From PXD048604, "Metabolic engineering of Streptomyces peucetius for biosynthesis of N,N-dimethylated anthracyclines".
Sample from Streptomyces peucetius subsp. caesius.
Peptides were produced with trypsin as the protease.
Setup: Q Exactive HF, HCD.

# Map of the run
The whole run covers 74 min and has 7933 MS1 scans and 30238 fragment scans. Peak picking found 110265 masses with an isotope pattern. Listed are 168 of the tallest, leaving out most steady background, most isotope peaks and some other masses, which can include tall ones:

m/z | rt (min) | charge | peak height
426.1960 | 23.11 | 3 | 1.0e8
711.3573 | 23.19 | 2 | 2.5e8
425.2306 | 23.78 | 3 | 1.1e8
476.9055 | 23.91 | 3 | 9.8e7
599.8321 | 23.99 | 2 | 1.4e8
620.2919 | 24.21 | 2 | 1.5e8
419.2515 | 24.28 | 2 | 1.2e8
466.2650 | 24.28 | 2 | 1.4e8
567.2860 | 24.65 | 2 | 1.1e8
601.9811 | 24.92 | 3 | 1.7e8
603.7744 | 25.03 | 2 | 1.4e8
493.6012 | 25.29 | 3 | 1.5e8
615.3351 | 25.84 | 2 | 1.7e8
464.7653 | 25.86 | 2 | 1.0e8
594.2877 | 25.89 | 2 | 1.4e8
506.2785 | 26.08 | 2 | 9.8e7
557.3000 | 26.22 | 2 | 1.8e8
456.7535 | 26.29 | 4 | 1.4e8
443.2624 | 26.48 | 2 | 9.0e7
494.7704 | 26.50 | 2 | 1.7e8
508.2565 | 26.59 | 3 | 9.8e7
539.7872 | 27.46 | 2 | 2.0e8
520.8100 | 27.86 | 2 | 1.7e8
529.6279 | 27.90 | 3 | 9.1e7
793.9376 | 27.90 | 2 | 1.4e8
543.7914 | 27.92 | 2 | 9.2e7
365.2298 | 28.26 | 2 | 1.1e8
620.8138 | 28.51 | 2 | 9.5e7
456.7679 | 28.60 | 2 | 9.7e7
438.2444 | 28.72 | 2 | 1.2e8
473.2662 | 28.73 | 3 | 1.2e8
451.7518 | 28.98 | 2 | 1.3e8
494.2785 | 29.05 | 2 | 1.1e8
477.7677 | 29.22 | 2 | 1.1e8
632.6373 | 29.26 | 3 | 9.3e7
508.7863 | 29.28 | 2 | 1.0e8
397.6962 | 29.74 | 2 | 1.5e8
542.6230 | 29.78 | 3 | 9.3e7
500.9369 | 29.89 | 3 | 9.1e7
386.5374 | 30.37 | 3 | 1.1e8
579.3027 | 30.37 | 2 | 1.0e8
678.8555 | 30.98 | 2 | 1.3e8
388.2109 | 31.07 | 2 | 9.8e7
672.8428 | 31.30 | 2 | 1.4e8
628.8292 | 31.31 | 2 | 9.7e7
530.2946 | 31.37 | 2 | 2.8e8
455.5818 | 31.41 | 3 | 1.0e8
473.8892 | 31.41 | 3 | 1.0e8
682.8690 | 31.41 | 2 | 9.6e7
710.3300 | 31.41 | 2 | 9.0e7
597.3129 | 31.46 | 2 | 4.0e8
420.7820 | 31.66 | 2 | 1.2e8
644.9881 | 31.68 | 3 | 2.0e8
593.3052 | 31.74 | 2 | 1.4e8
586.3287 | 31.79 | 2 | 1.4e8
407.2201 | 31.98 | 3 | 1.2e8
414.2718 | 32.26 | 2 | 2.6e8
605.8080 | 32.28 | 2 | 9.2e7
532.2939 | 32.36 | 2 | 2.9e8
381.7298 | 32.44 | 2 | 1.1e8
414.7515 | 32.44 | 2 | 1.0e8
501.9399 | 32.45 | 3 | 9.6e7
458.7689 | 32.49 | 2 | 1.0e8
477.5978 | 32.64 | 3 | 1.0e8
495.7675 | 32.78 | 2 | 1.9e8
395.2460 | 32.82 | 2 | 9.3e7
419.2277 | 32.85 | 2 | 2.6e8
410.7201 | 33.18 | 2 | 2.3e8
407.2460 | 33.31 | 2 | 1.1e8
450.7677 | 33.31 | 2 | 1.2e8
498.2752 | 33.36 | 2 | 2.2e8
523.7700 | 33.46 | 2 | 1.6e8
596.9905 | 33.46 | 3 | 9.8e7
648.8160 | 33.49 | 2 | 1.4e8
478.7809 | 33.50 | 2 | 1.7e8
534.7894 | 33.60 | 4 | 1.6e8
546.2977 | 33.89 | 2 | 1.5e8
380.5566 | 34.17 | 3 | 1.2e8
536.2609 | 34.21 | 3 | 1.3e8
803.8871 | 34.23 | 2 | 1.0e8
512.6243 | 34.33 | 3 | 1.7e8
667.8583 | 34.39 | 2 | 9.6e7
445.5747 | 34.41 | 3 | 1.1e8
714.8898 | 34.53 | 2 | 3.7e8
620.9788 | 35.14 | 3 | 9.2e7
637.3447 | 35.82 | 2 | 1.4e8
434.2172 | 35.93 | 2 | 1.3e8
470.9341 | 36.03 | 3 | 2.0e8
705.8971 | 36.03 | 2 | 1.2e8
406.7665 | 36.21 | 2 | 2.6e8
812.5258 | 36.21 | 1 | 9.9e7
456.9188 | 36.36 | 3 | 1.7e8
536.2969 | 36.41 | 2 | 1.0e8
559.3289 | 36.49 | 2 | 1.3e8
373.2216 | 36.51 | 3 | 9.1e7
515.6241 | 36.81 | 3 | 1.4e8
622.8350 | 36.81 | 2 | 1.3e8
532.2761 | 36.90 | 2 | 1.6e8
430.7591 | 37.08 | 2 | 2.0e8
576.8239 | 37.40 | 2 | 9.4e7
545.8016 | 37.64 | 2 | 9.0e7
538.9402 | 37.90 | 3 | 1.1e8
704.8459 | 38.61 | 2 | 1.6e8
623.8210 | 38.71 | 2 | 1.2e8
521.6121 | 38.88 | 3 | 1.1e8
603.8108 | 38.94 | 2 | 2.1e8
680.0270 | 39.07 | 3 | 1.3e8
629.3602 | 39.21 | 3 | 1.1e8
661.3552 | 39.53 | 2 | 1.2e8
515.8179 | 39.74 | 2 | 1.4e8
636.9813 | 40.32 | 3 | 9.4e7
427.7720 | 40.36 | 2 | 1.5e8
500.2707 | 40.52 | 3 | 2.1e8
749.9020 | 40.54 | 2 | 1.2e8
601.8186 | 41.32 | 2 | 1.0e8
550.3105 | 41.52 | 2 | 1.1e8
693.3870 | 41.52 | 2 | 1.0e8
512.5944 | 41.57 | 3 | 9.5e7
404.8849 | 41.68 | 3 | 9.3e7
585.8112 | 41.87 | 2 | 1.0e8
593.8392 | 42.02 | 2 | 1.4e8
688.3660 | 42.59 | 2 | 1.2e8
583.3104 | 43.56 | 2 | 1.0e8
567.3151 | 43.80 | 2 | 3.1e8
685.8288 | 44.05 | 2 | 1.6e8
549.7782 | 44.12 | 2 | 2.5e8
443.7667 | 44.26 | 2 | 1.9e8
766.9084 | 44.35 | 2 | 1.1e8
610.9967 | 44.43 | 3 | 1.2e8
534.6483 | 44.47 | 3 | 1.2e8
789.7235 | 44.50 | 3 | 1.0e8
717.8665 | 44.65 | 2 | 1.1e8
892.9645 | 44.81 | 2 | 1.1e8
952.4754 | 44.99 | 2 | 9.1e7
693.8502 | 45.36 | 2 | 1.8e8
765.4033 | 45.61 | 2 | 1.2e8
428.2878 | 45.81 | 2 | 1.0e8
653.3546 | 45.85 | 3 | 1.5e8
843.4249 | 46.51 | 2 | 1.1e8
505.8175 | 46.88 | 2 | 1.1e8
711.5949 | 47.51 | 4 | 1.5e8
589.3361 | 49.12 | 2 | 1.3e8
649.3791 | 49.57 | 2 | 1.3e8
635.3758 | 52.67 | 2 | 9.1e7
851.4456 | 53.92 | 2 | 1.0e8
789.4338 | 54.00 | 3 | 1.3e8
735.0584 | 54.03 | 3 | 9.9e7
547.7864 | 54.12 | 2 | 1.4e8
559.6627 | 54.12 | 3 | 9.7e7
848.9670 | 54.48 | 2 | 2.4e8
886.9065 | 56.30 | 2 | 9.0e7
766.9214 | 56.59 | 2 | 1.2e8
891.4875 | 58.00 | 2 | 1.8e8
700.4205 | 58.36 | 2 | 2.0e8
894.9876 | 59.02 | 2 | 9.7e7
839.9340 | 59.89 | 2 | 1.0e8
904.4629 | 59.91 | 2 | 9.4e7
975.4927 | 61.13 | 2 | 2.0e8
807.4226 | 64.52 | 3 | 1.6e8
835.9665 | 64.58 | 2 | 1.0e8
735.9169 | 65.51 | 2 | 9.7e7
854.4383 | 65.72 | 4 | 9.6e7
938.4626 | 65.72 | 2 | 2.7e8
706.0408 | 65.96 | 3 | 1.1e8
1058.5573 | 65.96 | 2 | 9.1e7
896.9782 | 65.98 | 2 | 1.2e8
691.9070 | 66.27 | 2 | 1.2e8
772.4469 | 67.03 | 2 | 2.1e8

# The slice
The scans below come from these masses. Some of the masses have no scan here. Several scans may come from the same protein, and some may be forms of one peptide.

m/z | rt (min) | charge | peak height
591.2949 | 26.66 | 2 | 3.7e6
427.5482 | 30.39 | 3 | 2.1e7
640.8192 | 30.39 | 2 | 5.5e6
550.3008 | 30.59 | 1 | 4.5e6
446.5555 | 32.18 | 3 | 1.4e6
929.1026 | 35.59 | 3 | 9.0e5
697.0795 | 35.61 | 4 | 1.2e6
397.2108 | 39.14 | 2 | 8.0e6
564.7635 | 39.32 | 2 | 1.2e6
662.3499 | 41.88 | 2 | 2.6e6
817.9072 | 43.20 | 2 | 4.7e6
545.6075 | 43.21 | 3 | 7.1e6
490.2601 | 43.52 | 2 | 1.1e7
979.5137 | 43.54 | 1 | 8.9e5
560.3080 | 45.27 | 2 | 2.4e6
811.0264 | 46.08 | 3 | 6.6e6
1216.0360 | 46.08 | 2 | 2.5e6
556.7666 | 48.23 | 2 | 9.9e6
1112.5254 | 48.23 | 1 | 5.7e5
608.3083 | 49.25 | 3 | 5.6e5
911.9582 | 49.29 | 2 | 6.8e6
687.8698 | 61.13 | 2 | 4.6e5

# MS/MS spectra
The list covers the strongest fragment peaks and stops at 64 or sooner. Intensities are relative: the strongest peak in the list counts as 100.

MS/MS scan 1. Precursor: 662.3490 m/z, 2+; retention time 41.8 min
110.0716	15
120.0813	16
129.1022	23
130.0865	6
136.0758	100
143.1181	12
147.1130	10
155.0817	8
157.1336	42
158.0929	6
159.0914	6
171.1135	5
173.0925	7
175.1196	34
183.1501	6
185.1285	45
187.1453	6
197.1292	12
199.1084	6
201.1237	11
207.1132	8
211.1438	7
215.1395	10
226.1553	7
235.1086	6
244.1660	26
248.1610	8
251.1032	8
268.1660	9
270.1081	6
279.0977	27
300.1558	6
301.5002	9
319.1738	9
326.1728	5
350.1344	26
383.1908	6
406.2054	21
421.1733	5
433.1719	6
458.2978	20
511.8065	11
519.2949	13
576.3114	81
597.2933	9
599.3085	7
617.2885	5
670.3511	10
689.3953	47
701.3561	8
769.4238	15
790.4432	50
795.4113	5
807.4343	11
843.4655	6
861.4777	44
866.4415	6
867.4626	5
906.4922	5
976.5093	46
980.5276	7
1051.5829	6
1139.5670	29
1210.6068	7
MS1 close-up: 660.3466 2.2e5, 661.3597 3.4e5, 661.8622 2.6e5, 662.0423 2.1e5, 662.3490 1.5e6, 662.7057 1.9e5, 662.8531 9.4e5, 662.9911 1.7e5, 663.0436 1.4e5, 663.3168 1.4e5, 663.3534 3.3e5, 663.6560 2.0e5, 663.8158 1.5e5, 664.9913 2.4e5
Assigned peaks: y1 +R at 175.1196, y3 +GS at 319.1738, y4 +S at 406.2054, y5 +L at 519.2949, y6 +G at 576.3114, y7 +L at 689.3953, y8 +T at 790.4432, y9 +A at 861.4777, y10 +D at 976.5093, y11 +Y at 1139.5670, y12 +A at 1210.6068, b2 +LA at 185.1285, y1-NH3 at 158.0929, y9-H2O at 843.4655, y12-NH3 2+ at 597.2933, b6-H2O at 617.2885, a2 at 157.1336, int. LG-CO at 143.1181, int. AT-H2O at 155.0817, int. LG at 171.1135, int. AT at 173.0925, int. TL-CO at 187.1453, int. TL-H2O at 197.1292, int. LS at 201.1237, int. AY-CO at 207.1132, int. TL at 215.1395, int. AY at 235.1086, int. YD-CO at 251.1032, int. YD at 279.0977, int. AYD at 350.1344, int. AYDA at 421.1733, Imm-Y at 136.0758
Peptide: LAYDATLGLSGSR
Reliability: 99%

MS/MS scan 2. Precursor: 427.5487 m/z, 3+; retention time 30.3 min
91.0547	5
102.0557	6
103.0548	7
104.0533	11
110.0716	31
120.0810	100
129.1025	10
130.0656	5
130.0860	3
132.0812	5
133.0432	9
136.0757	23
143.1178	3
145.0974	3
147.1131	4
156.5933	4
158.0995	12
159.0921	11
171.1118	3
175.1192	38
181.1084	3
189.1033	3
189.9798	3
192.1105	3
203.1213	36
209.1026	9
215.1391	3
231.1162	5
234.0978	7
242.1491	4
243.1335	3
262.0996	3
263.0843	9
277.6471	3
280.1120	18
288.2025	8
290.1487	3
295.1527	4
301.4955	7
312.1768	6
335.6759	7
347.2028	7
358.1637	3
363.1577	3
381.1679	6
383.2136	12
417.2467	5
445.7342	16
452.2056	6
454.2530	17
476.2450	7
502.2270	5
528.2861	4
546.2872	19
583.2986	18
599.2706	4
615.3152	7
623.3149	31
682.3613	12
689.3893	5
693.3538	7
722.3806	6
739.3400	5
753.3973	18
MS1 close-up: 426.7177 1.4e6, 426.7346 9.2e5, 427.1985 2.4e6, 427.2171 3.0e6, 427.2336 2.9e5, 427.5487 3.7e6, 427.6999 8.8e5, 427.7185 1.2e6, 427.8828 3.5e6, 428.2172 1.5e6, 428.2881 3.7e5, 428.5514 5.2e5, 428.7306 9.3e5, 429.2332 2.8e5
Assigned peaks: y1 +R at 175.1192, y2 +H at 312.1768, y2 2+ at 156.5933, y3 +A at 383.2136, y3 2+ at 192.1105, y4 +A at 454.2530, y5 +E at 583.2986, y6 +V at 682.3613, y7 +A at 753.3973, y8 2+ +H at 445.7342, b5 at 599.2706, y2-NH3 at 295.1527, int. AV-CO at 143.1178, int. AV at 171.1118, int. HA-CO at 181.1084, int. HA at 209.1026, int. GWH at 381.1679, int. GWHA at 452.2056, Imm-E at 102.0557, Imm-H at 110.0716, Imm-F at 120.0810, Imm-W at 159.0921
Peptide: FGWHAVEAAHR
Reliability: 99%

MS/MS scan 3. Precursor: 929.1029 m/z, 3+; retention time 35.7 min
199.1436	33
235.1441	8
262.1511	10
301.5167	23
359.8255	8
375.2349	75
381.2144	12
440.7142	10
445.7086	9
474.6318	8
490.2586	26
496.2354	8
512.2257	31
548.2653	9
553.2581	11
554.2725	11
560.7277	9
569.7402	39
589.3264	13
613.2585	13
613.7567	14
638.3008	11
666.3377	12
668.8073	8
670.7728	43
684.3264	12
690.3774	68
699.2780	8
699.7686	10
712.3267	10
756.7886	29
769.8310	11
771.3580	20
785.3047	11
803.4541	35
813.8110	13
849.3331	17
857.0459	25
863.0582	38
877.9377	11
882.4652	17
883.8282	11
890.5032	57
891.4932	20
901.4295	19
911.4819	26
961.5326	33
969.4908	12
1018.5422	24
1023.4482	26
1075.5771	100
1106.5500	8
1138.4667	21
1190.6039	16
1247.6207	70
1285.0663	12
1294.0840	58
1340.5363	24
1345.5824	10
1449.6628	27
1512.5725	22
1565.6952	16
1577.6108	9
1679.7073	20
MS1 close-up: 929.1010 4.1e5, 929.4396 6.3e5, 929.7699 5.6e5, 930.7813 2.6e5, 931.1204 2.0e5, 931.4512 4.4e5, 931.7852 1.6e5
Assigned peaks: y2 +SR at 262.1511, y3 +L at 375.2349, y4 +D at 490.2586, y5 +V at 589.3264, y6 +T at 690.3774, y7 +I at 803.4541, y8 +S at 890.5032, y9 +A at 961.5326, y10 +G at 1018.5422, y11 +G at 1075.5771, y12 +D at 1190.6039, y13 +G at 1247.6207, y15 +SD at 1449.6628, y17 +DD at 1679.7073, y25 2+ at 1294.0840, y25 3+ at 863.0582, b2 +VV at 199.1436, b8 at 882.4652, b9 +S at 969.4908, b10 +H at 1106.5500, b12 2+ +DD at 668.8073, b13 2+ +S at 712.3267, b14 2+ +D at 769.8310, y25-H2O 2+ at 1285.0663, int. PSDREV at 684.3264
Peptide: VVPSDREVSHDDSDGDGGASITVDLSR
Reliability: 99%

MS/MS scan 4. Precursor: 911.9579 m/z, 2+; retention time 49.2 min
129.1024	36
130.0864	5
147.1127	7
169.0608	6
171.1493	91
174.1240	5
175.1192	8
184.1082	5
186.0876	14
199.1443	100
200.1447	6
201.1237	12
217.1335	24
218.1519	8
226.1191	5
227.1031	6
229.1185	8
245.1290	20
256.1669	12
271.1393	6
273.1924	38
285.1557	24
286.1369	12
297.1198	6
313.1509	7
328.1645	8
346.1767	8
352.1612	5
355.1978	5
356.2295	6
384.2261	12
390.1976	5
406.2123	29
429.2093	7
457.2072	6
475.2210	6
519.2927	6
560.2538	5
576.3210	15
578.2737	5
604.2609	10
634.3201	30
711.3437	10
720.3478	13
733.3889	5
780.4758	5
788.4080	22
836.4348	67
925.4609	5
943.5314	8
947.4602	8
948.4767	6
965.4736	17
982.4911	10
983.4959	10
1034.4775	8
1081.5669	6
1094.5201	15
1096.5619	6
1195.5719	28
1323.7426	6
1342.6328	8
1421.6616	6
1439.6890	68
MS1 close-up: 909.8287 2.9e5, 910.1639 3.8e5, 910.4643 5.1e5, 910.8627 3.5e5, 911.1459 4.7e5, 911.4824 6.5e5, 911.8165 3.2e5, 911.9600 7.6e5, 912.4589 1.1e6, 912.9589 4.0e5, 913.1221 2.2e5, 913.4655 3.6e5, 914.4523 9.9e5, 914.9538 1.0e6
Assigned peaks: y1 +K at 147.1127, y2 +A at 218.1519, y4 +GM at 406.2123, y5 +I at 519.2927, y6 +G at 576.3210, y8 +PY at 836.4348, y9 +E at 965.4736, y10 +E at 1094.5201, y11 +T at 1195.5719, y12 +F at 1342.6328, y13 +P at 1439.6890, y13 2+ at 720.3478, b2 +VV at 199.1443, b3 +G at 256.1669, b4 +Q at 384.2261, y1-H2O at 129.1024, y1-NH3 at 130.0864, y2-NH3 at 201.1237, y9-H2O at 947.4602, y13-H2O at 1421.6616, y13-H2O 2+ at 711.3437, a2 at 171.1493, a4 at 356.2295, int. GQ at 186.0876, int. PF-CO at 217.1335, int. QP at 226.1191, int. EP at 227.1031, int. PF at 245.1290, int. VGQ at 285.1557, int. PFT-H2O at 328.1645, int. PFT at 346.1767, int. PFTE at 475.2210, int. PFTEE at 604.2609
Peptide: VVGQPFTEEPYGIGMAK
Reliability: 99%

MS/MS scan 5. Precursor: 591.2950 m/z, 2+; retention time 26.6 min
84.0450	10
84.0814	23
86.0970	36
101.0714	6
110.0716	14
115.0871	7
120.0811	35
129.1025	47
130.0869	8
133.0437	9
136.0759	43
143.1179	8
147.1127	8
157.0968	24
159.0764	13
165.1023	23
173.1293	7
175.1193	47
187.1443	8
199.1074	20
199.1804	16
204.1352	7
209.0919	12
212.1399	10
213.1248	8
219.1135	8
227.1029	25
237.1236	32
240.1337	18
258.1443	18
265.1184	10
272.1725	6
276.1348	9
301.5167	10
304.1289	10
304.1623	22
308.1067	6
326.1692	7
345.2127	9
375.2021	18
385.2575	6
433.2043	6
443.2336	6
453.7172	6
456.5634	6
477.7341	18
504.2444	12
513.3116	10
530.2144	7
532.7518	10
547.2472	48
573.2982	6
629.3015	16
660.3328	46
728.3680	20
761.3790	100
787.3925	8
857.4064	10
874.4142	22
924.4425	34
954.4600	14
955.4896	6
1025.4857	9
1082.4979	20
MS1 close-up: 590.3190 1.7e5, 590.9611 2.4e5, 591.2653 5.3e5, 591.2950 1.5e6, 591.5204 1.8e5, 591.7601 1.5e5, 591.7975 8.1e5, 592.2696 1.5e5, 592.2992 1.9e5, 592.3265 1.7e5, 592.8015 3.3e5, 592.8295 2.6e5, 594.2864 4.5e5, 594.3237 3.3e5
Assigned peaks: y1 +R at 175.1193, y2 +E at 304.1623, y3 +E at 433.2043, y4 +N at 547.2472, y5 +I at 660.3328, y6 +T at 761.3790, y7 +Y at 924.4425, y8 +T at 1025.4857, y9 +G at 1082.4979, b2 +VG at 157.0968, b3 +T at 258.1443, y4-NH3 at 530.2144, y7-H2O 2+ at 453.7172, y9-H2O 2+ at 532.7518, b3-H2O at 240.1337, b5-H2O at 504.2444, a2 at 129.1025, int. GT at 159.0764, int. TY-CO at 237.1236, int. TY at 265.1184, Imm-E-H2O at 84.0450, Imm-L/I at 86.0970, Imm-Y at 136.0759
Peptide: VGTYTINEER
Reliability: 99%

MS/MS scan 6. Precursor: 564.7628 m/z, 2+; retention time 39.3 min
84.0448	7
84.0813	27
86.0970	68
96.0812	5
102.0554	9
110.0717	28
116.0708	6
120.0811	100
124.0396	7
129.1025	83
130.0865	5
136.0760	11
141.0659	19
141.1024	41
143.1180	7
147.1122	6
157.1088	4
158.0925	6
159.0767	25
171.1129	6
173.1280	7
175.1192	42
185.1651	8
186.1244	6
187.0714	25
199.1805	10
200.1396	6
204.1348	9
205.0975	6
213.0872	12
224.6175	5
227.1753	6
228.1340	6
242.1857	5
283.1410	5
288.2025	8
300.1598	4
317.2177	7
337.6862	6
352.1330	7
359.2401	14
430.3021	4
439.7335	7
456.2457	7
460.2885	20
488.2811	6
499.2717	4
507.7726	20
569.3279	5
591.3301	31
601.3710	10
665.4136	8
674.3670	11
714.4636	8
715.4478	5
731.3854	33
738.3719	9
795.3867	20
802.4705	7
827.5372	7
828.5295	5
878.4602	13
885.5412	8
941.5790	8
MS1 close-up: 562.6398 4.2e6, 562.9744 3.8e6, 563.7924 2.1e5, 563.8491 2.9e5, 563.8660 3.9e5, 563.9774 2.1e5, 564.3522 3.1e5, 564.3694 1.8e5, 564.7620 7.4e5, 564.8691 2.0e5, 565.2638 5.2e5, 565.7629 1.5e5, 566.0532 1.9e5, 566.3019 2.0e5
Assigned peaks: y1 +R at 175.1192, y2 +L at 288.2025, y3 +A at 359.2401, y4 +T at 460.2885, y5 +M at 591.3301, y6 +M(ox) at 738.3719, y7 +G at 795.3867, b2 +GE at 187.0714, y1-H2O at 157.1088, y1-NH3 at 158.0925, y6-CH4SO at 674.3670, y7-CH4SO at 731.3854, y8-CH4SO at 878.4602, a2 at 159.0767, int. FGM(ox) at 352.1330, Imm-E-H2O at 84.0448, Imm-L/I at 86.0970, Imm-E at 102.0554, Imm-F at 120.0811
Peptide: GEFGM(ox)MTALR
Reliability: 98%

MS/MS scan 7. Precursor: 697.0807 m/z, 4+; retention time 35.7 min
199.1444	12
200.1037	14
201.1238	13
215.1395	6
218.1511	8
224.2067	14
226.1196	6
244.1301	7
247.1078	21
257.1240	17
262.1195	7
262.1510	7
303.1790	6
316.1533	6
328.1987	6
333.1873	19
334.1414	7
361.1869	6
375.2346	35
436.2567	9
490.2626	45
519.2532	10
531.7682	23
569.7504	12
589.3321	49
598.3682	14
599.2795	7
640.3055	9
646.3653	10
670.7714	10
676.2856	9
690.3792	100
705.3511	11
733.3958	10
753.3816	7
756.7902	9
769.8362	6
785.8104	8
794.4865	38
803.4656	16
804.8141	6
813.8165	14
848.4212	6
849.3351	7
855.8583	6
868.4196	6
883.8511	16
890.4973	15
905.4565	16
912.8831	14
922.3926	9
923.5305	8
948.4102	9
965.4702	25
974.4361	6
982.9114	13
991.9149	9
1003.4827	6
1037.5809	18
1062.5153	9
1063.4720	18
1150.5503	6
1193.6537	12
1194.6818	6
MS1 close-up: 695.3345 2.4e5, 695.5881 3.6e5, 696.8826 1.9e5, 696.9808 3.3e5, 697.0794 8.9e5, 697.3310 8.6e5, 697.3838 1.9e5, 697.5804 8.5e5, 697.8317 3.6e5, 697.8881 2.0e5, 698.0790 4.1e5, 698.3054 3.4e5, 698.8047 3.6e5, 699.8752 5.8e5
The same neutral mass as scan 3, in a different charge state and at about the same time. The peaks in common include that scan's b14 2+, y2, y3, y4, y5, y6, y7 and y8.
Assigned peaks: y2 +SR at 262.1510, y3 +L at 375.2346, y4 +D at 490.2626, y5 +V at 589.3321, y6 +T at 690.3792, y7 +I at 803.4656, y8 +S at 890.4973, b2 +VV at 199.1444, b14 2+ at 769.8362, b16 2+ +GD at 855.8583, b18 2+ +GG at 912.8831, b19 2+ +A at 948.4102, b20 2+ +S at 991.9149, b20-H2O 2+ at 982.9114, int. EVS at 316.1533
Peptide: VVPSDREVSHDDSDGDGGASITVDLSR
Reliability: 90%

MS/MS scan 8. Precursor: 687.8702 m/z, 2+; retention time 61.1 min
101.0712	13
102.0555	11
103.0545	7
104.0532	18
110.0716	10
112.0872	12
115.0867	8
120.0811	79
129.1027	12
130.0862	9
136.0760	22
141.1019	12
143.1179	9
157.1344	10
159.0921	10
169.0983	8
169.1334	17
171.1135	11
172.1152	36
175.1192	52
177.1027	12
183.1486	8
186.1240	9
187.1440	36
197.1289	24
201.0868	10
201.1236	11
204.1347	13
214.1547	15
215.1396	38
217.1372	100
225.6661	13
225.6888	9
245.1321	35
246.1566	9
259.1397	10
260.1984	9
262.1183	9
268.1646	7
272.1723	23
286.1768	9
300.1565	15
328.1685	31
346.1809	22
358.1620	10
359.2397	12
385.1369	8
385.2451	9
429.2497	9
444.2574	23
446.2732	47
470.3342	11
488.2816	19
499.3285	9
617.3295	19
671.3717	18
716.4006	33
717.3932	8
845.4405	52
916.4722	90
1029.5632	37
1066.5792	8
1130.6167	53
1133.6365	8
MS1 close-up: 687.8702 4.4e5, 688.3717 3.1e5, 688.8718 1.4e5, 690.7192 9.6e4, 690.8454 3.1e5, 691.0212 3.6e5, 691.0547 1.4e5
Assigned peaks: y1 +R at 175.1192, y2 +A at 246.1566, y3 +I at 359.2397, y4 +E at 488.2816, y5 +E at 617.3295, y6 +V at 716.4006, y7 +E at 845.4405, y8 +A at 916.4722, y9 +L at 1029.5632, y10 +T at 1130.6167, b2 +ML at 245.1321, b3 +T at 346.1809, b3-H2O at 328.1685, a2 at 217.1372, int. LT-CO at 187.1440, int. LT-H2O at 197.1289, int. AE at 201.0868, int. LT at 215.1396, int. TLA-H2O at 268.1646, int. TLA at 286.1768, int. AEV at 300.1565, int. EVE at 358.1620, Imm-E at 102.0555, Imm-M at 104.0532, Imm-R-NH3 at 112.0872
Peptide: MLTLAEVEEIAR
Reliability: 99%

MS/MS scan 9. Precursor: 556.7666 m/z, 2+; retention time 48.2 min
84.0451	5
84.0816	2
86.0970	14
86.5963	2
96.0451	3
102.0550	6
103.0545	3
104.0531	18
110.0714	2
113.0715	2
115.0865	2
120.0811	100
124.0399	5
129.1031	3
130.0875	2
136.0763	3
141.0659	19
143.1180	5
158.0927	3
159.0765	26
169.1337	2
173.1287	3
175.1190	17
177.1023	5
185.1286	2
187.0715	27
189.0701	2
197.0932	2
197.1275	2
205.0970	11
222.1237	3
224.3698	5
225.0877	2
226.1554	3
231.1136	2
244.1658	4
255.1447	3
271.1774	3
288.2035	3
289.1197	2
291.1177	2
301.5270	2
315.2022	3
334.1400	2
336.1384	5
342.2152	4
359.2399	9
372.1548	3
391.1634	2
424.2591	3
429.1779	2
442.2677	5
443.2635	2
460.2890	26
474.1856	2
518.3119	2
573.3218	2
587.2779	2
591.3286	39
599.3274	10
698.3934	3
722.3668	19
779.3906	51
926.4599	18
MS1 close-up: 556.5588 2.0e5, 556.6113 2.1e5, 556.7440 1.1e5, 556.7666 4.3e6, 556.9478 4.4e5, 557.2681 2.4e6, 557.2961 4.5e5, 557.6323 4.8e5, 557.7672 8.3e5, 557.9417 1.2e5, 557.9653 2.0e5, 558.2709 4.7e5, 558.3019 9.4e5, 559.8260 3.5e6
Against scan 6, the neutral mass is about 15.99 Da lighter. Recurring here: scan 6's b2, y1, y2, y3, y4 and y5. Moved by the same mass: that scan's y6 to 722.3668, y7 to 779.3906.
Assigned peaks: y1 +R at 175.1190, y2 +L at 288.2035, y3 +A at 359.2399, y4 +T at 460.2890, y5 +M at 591.3286, y6 +M at 722.3668, y7 +G at 779.3906, y8 +F at 926.4599, b2 +GE at 187.0715, b3 +F at 334.1400, b4 +G at 391.1634, y1-NH3 at 158.0927, y2-NH3 at 271.1774, y3-NH3 at 342.2152, y4-NH3 at 443.2635, y5-H2O at 573.3218, a2 at 159.0765, int. FG-CO at 177.1023, int. AL at 185.1286, int. GM at 189.0701, int. FG at 205.0970, int. FGM at 336.1384, Imm-E-H2O at 84.0451, Imm-L/I at 86.0970, Imm-E at 102.0550, Imm-M at 104.0531, Imm-F at 120.0811
Peptide: GEFGMMTALR
Reliability: 99%

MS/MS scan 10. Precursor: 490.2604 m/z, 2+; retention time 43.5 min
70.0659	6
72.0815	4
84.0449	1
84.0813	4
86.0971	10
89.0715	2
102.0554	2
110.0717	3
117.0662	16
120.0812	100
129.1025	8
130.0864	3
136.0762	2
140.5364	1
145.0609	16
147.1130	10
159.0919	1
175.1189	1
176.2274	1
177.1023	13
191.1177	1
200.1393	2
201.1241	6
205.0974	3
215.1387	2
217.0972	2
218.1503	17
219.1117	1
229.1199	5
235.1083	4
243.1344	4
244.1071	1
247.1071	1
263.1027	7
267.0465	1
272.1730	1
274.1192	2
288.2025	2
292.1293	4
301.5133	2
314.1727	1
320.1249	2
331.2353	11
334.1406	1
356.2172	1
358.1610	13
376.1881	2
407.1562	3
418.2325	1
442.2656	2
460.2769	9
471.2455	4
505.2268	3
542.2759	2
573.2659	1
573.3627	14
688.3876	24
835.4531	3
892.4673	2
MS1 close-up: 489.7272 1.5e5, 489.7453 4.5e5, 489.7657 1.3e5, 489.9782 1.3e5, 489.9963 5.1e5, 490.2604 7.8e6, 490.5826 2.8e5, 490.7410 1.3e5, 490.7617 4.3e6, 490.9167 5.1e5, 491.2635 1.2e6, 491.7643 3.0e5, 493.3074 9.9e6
Assigned peaks: y1 +K at 147.1130, y2 +A at 218.1503, y3 +I at 331.2353, y4 +E at 460.2769, y5 +I at 573.3627, y6 +D at 688.3876, y7 +F at 835.4531, y7 2+ at 418.2325, b2 +SG at 145.0609, b3 +F at 292.1293, b4 +D at 407.1562, y1-H2O at 129.1025, y1-NH3 at 130.0864, y2-H2O at 200.1393, y2-NH3 at 201.1241, y4-H2O at 442.2656, b3-H2O at 274.1192, a2 at 117.0662, int. GF-CO at 177.1023, int. GF at 205.0974, int. IE-CO at 215.1387, int. DI at 229.1199, int. FD-CO at 235.1083, int. IE at 243.1344, int. FD at 263.1027, int. EIA at 314.1727, int. GFD at 320.1249, int. IEI at 356.2172, int. DIE at 358.1610, int. FDI at 376.1881, int. DIEI at 471.2455, int. FDIE at 505.2268, Imm-E-H2O at 84.0449, Imm-K-NH3 at 84.0813, Imm-L/I at 86.0971, Imm-E at 102.0554, Imm-F at 120.0812
Peptide: SGFDIEIAK
Reliability: 99%

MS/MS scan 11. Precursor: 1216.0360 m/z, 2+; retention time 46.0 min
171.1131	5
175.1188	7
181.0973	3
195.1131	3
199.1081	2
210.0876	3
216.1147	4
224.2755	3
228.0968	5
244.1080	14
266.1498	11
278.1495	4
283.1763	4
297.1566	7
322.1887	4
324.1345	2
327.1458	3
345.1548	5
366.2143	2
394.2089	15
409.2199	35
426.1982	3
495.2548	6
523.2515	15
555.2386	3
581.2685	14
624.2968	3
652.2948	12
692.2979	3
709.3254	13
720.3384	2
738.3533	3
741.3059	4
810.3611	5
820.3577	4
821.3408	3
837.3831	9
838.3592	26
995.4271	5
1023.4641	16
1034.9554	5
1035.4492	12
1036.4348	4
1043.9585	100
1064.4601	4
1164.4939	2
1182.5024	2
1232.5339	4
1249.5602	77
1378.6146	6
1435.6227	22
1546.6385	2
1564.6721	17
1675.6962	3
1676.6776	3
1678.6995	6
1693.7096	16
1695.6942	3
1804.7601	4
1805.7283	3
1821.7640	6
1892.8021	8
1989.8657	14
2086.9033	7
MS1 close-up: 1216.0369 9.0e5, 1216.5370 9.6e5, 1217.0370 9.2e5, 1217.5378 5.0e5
Assigned peaks: y1 +R at 175.1188, y2 +F at 322.1887, y3 +S at 409.2199, y5 +GD at 581.2685, y6 +Q at 709.3254, y7 +Q at 837.3831, y8 +W at 1023.4641, y10 +PE at 1249.5602, y11 +E at 1378.6146, y12 +G at 1435.6227, y13 +E at 1564.6721, y14 +E at 1693.7096, y15 +Q at 1821.7640, y16 +A at 1892.8021, y17 +P at 1989.8657, y17 2+ at 995.4271, y18 +P at 2086.9033, y18 2+ at 1043.9585, b2 +GW at 244.1080, b3 +T at 345.1548, b7 at 738.3533, b11 at 1182.5024, y6-NH3 at 692.2979, y7-NH3 at 820.3577, y10-NH3 at 1232.5339, y13-H2O at 1546.6385, y14-H2O at 1675.6962, y14-NH3 at 1676.6776, y14-H2O 2+ at 838.3592, y18-H2O 2+ at 1034.9554, b3-H2O at 327.1458, b7-H2O at 720.3384, b10-H2O at 1035.4492, b10-NH3 at 1036.4348, b11-H2O at 1164.4939, a2 at 216.1147, int. TP-CO at 171.1131, int. TP-H2O at 181.0973, int. PP at 195.1131, int. TP at 199.1081, int. PPA at 266.1498, int. PAQ at 297.1566, int. PPAQ at 394.2089, int. PAQE at 426.1982, int. PPAQE at 523.2515, int. PAQEE at 555.2386, int. PPAQEE at 652.2948
Peptide: GWTPPAQEEGEPEWQQGDSFR
Reliability: 99%

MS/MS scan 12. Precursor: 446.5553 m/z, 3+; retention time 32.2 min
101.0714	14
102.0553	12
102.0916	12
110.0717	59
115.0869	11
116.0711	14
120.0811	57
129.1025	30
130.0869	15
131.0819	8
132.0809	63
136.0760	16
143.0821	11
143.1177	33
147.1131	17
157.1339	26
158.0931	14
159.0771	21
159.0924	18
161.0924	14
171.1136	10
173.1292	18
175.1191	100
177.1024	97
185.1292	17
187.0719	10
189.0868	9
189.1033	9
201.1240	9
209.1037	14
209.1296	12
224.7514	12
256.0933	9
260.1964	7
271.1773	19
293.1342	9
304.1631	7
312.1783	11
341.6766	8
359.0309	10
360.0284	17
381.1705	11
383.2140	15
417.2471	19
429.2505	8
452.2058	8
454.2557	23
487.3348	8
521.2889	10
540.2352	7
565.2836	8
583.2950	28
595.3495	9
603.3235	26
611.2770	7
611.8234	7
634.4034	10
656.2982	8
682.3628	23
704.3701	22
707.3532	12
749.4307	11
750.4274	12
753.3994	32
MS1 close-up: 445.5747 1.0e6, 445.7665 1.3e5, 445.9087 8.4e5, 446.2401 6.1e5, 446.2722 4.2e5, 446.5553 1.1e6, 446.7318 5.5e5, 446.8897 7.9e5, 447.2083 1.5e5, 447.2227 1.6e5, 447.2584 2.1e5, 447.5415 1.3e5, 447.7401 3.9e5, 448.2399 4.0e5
Compared with scan 2, the neutral mass is about 57.02 Da heavier. Shared peaks include scan 2's y1, y2, y3, y4, y5, y6 and y7. Moved by the same mass: that scan's b5 to 656.2982.
Assigned peaks: y1 +R at 175.1191, y2 +H at 312.1783, y3 +A at 383.2140, y4 +A at 454.2557, y5 +E at 583.2950, y6 +V at 682.3628, y7 +A at 753.3994, b4 2+ at 293.1342, b5 +A at 656.2982, y1-NH3 at 158.0931, y5-H2O at 565.2836, a1 at 177.1024, int. AA-CO at 115.0869, int. AA at 143.0821, int. AV-CO at 143.1177, int. AV at 171.1136, int. HA at 209.1037, int. GWH at 381.1705, int. GWHA at 452.2058, Imm-E at 102.0553, Imm-H at 110.0717, Imm-F at 120.0811, Imm-W at 159.0924
Peptide: (cam)-FGWHAVEAAHR
Reliability: 50%
Other possibilities: FGWH(cam)AVEAAHR 20%

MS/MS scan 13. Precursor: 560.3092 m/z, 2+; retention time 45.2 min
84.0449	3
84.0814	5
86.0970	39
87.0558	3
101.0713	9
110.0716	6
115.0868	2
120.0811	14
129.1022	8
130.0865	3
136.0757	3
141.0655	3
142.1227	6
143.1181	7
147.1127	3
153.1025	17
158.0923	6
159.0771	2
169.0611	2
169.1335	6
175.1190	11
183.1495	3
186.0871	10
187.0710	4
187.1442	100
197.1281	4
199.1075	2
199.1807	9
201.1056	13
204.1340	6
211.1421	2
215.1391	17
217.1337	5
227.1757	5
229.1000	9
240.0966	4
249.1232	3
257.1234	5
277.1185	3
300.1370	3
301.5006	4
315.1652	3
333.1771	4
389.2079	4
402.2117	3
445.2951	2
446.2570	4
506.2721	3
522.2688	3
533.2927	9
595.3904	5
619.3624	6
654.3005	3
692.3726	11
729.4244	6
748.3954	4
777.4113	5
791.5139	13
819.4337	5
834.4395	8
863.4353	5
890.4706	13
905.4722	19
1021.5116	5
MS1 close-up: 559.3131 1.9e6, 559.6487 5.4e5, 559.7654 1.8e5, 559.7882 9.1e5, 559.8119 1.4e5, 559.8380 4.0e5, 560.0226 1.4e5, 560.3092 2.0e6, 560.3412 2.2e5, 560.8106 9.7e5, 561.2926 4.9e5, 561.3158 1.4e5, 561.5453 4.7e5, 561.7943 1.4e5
Assigned peaks: y1 +K at 147.1127, y2 +G at 204.1340, y3 +E at 333.1771, y4 +L at 446.2570, y5 +S at 533.2927, y7 +PF at 777.4113, y7 2+ at 389.2079, y8 +G at 834.4395, y9 +A at 905.4722, b2 +TI at 215.1391, y1-H2O at 129.1022, y1-NH3 at 130.0865, y3-H2O at 315.1652, b2-H2O at 197.1281, a2 at 187.1442, int. EG-CO at 159.0771, int. EG-H2O at 169.0611, int. EG at 187.0710, Imm-E-H2O at 84.0449, Imm-K-NH3 at 84.0814, Imm-L/I at 86.0970, Imm-F at 120.0811
Peptide: TIAGPFSLEGK
Reliability: 99%

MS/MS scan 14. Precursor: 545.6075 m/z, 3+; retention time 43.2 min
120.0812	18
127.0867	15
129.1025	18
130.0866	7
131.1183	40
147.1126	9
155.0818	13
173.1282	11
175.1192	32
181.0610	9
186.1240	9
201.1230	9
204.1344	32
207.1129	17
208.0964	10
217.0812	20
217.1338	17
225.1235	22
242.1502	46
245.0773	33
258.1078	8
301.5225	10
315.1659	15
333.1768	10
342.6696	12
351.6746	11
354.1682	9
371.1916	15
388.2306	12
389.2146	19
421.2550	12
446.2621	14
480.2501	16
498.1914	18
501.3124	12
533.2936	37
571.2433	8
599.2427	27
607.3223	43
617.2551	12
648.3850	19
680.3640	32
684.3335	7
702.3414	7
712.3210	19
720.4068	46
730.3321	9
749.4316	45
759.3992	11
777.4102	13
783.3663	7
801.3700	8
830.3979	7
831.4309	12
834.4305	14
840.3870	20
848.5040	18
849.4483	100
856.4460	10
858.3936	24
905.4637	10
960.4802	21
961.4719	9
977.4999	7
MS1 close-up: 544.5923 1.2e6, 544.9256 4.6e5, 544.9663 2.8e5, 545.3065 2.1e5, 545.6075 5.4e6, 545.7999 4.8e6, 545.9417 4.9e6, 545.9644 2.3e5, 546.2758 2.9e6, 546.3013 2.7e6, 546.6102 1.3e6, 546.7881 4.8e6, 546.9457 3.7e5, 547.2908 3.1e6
Compared with scan 13, this peptide measures about 515.20 Da heavier. The peaks in common include that scan's y2, y3, y4, y5, y7, y7 2+, y8 and y9. Shifted by that mass: scan 13's b2 to 730.3321 (b6 here).
Assigned peaks: y1 +K at 147.1126, y2 +G at 204.1344, y3 +E at 333.1768, y4 +L at 446.2621, y5 +S at 533.2936, y6 +F at 680.3640, y7 +P at 777.4102, y7 2+ at 389.2146, y8 +G at 834.4305, y9 +A at 905.4637, b2 +ED at 245.0773, b5 +DRT at 617.2551, b6 +I at 730.3321, b7 +A at 801.3700, b8 +G at 858.3936, y1-H2O at 129.1025, y1-NH3 at 130.0866, y2-H2O at 186.1240, y3-H2O at 315.1659, y7-H2O at 759.3992, b4-H2O at 498.1914, b5-H2O at 599.2427, b6-H2O at 712.3210, b7-H2O at 783.3663, b8-H2O at 840.3870, a2 at 217.0812, a6 at 702.3414, a8 at 830.3979, Imm-F at 120.0812
Peptide: EDDRTIAGPFSLEGK
Reliability: 99%
Probable co-eluting peptide: LQELGEFVR, 2+, precursor 545.80. Ions: y1 at 175.1192, b2 at 242.1502, b3 at 371.1916, y3 at 421.2550, y5 at 607.3223, y6 at 720.4068, y7 at 849.4483, y8 at 977.4999

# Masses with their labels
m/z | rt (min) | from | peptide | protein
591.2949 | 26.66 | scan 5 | VGTYTINEER | Glutamate ABC transporter substrate-binding protein (A0ABY6I431)
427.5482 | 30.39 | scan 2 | FGWHAVEAAHR | pfkA
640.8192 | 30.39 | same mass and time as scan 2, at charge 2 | FGWHAVEAAHR | pfkA
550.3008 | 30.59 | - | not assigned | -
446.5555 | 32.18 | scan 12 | (cam)-FGWHAVEAAHR (uncertain) | pfkA, if the peptide is right
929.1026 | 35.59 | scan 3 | VVPSDREVSHDDSDGDGGASITVDLSR | -
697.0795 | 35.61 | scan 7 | VVPSDREVSHDDSDGDGGASITVDLSR | -
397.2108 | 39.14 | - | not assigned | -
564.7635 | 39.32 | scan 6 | GEFGM(ox)MTALR | pfkA
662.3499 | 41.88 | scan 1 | LAYDATLGLSGSR | Glutamate ABC transporter substrate-binding protein (A0ABY6I431)
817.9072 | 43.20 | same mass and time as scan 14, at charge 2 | EDDRTIAGPFSLEGK | Glutamate ABC transporter substrate-binding protein (A0ABY6I431)
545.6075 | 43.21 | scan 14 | EDDRTIAGPFSLEGK | Glutamate ABC transporter substrate-binding protein (A0ABY6I431)
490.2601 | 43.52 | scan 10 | SGFDIEIAK | Glutamate ABC transporter substrate-binding protein (A0ABY6I431)
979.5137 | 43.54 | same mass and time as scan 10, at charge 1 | SGFDIEIAK | Glutamate ABC transporter substrate-binding protein (A0ABY6I431)
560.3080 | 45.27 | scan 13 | TIAGPFSLEGK | Glutamate ABC transporter substrate-binding protein (A0ABY6I431)
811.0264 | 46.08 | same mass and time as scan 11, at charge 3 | GWTPPAQEEGEPEWQQGDSFR | -
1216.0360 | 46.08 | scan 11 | GWTPPAQEEGEPEWQQGDSFR | -
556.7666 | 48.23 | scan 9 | GEFGMMTALR | pfkA
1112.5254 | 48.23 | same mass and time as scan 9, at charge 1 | GEFGMMTALR | pfkA
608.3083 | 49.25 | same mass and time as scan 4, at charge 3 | VVGQPFTEEPYGIGMAK | Glutamate ABC transporter substrate-binding protein (A0ABY6I431)
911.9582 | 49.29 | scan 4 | VVGQPFTEEPYGIGMAK | Glutamate ABC transporter substrate-binding protein (A0ABY6I431)
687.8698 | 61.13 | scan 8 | MLTLAEVEEIAR | -

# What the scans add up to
- Scans 1, 4, 5, 10, 13 and 14: 6 peptides of Glutamate ABC transporter substrate-binding protein (OGH68_02860, A0ABY6I431). These scans cover residues 93-101, 137-146, 167-181, 245-261 and 285-297 of its 307 residues.
- Scans 2, 6 and 9: 2 peptides of ATP-dependent 6-phosphofructokinase (pfkA, A0ABY6I228). These scans cover residues 290-310 of its 341 residues. Scan 12 may belong here too.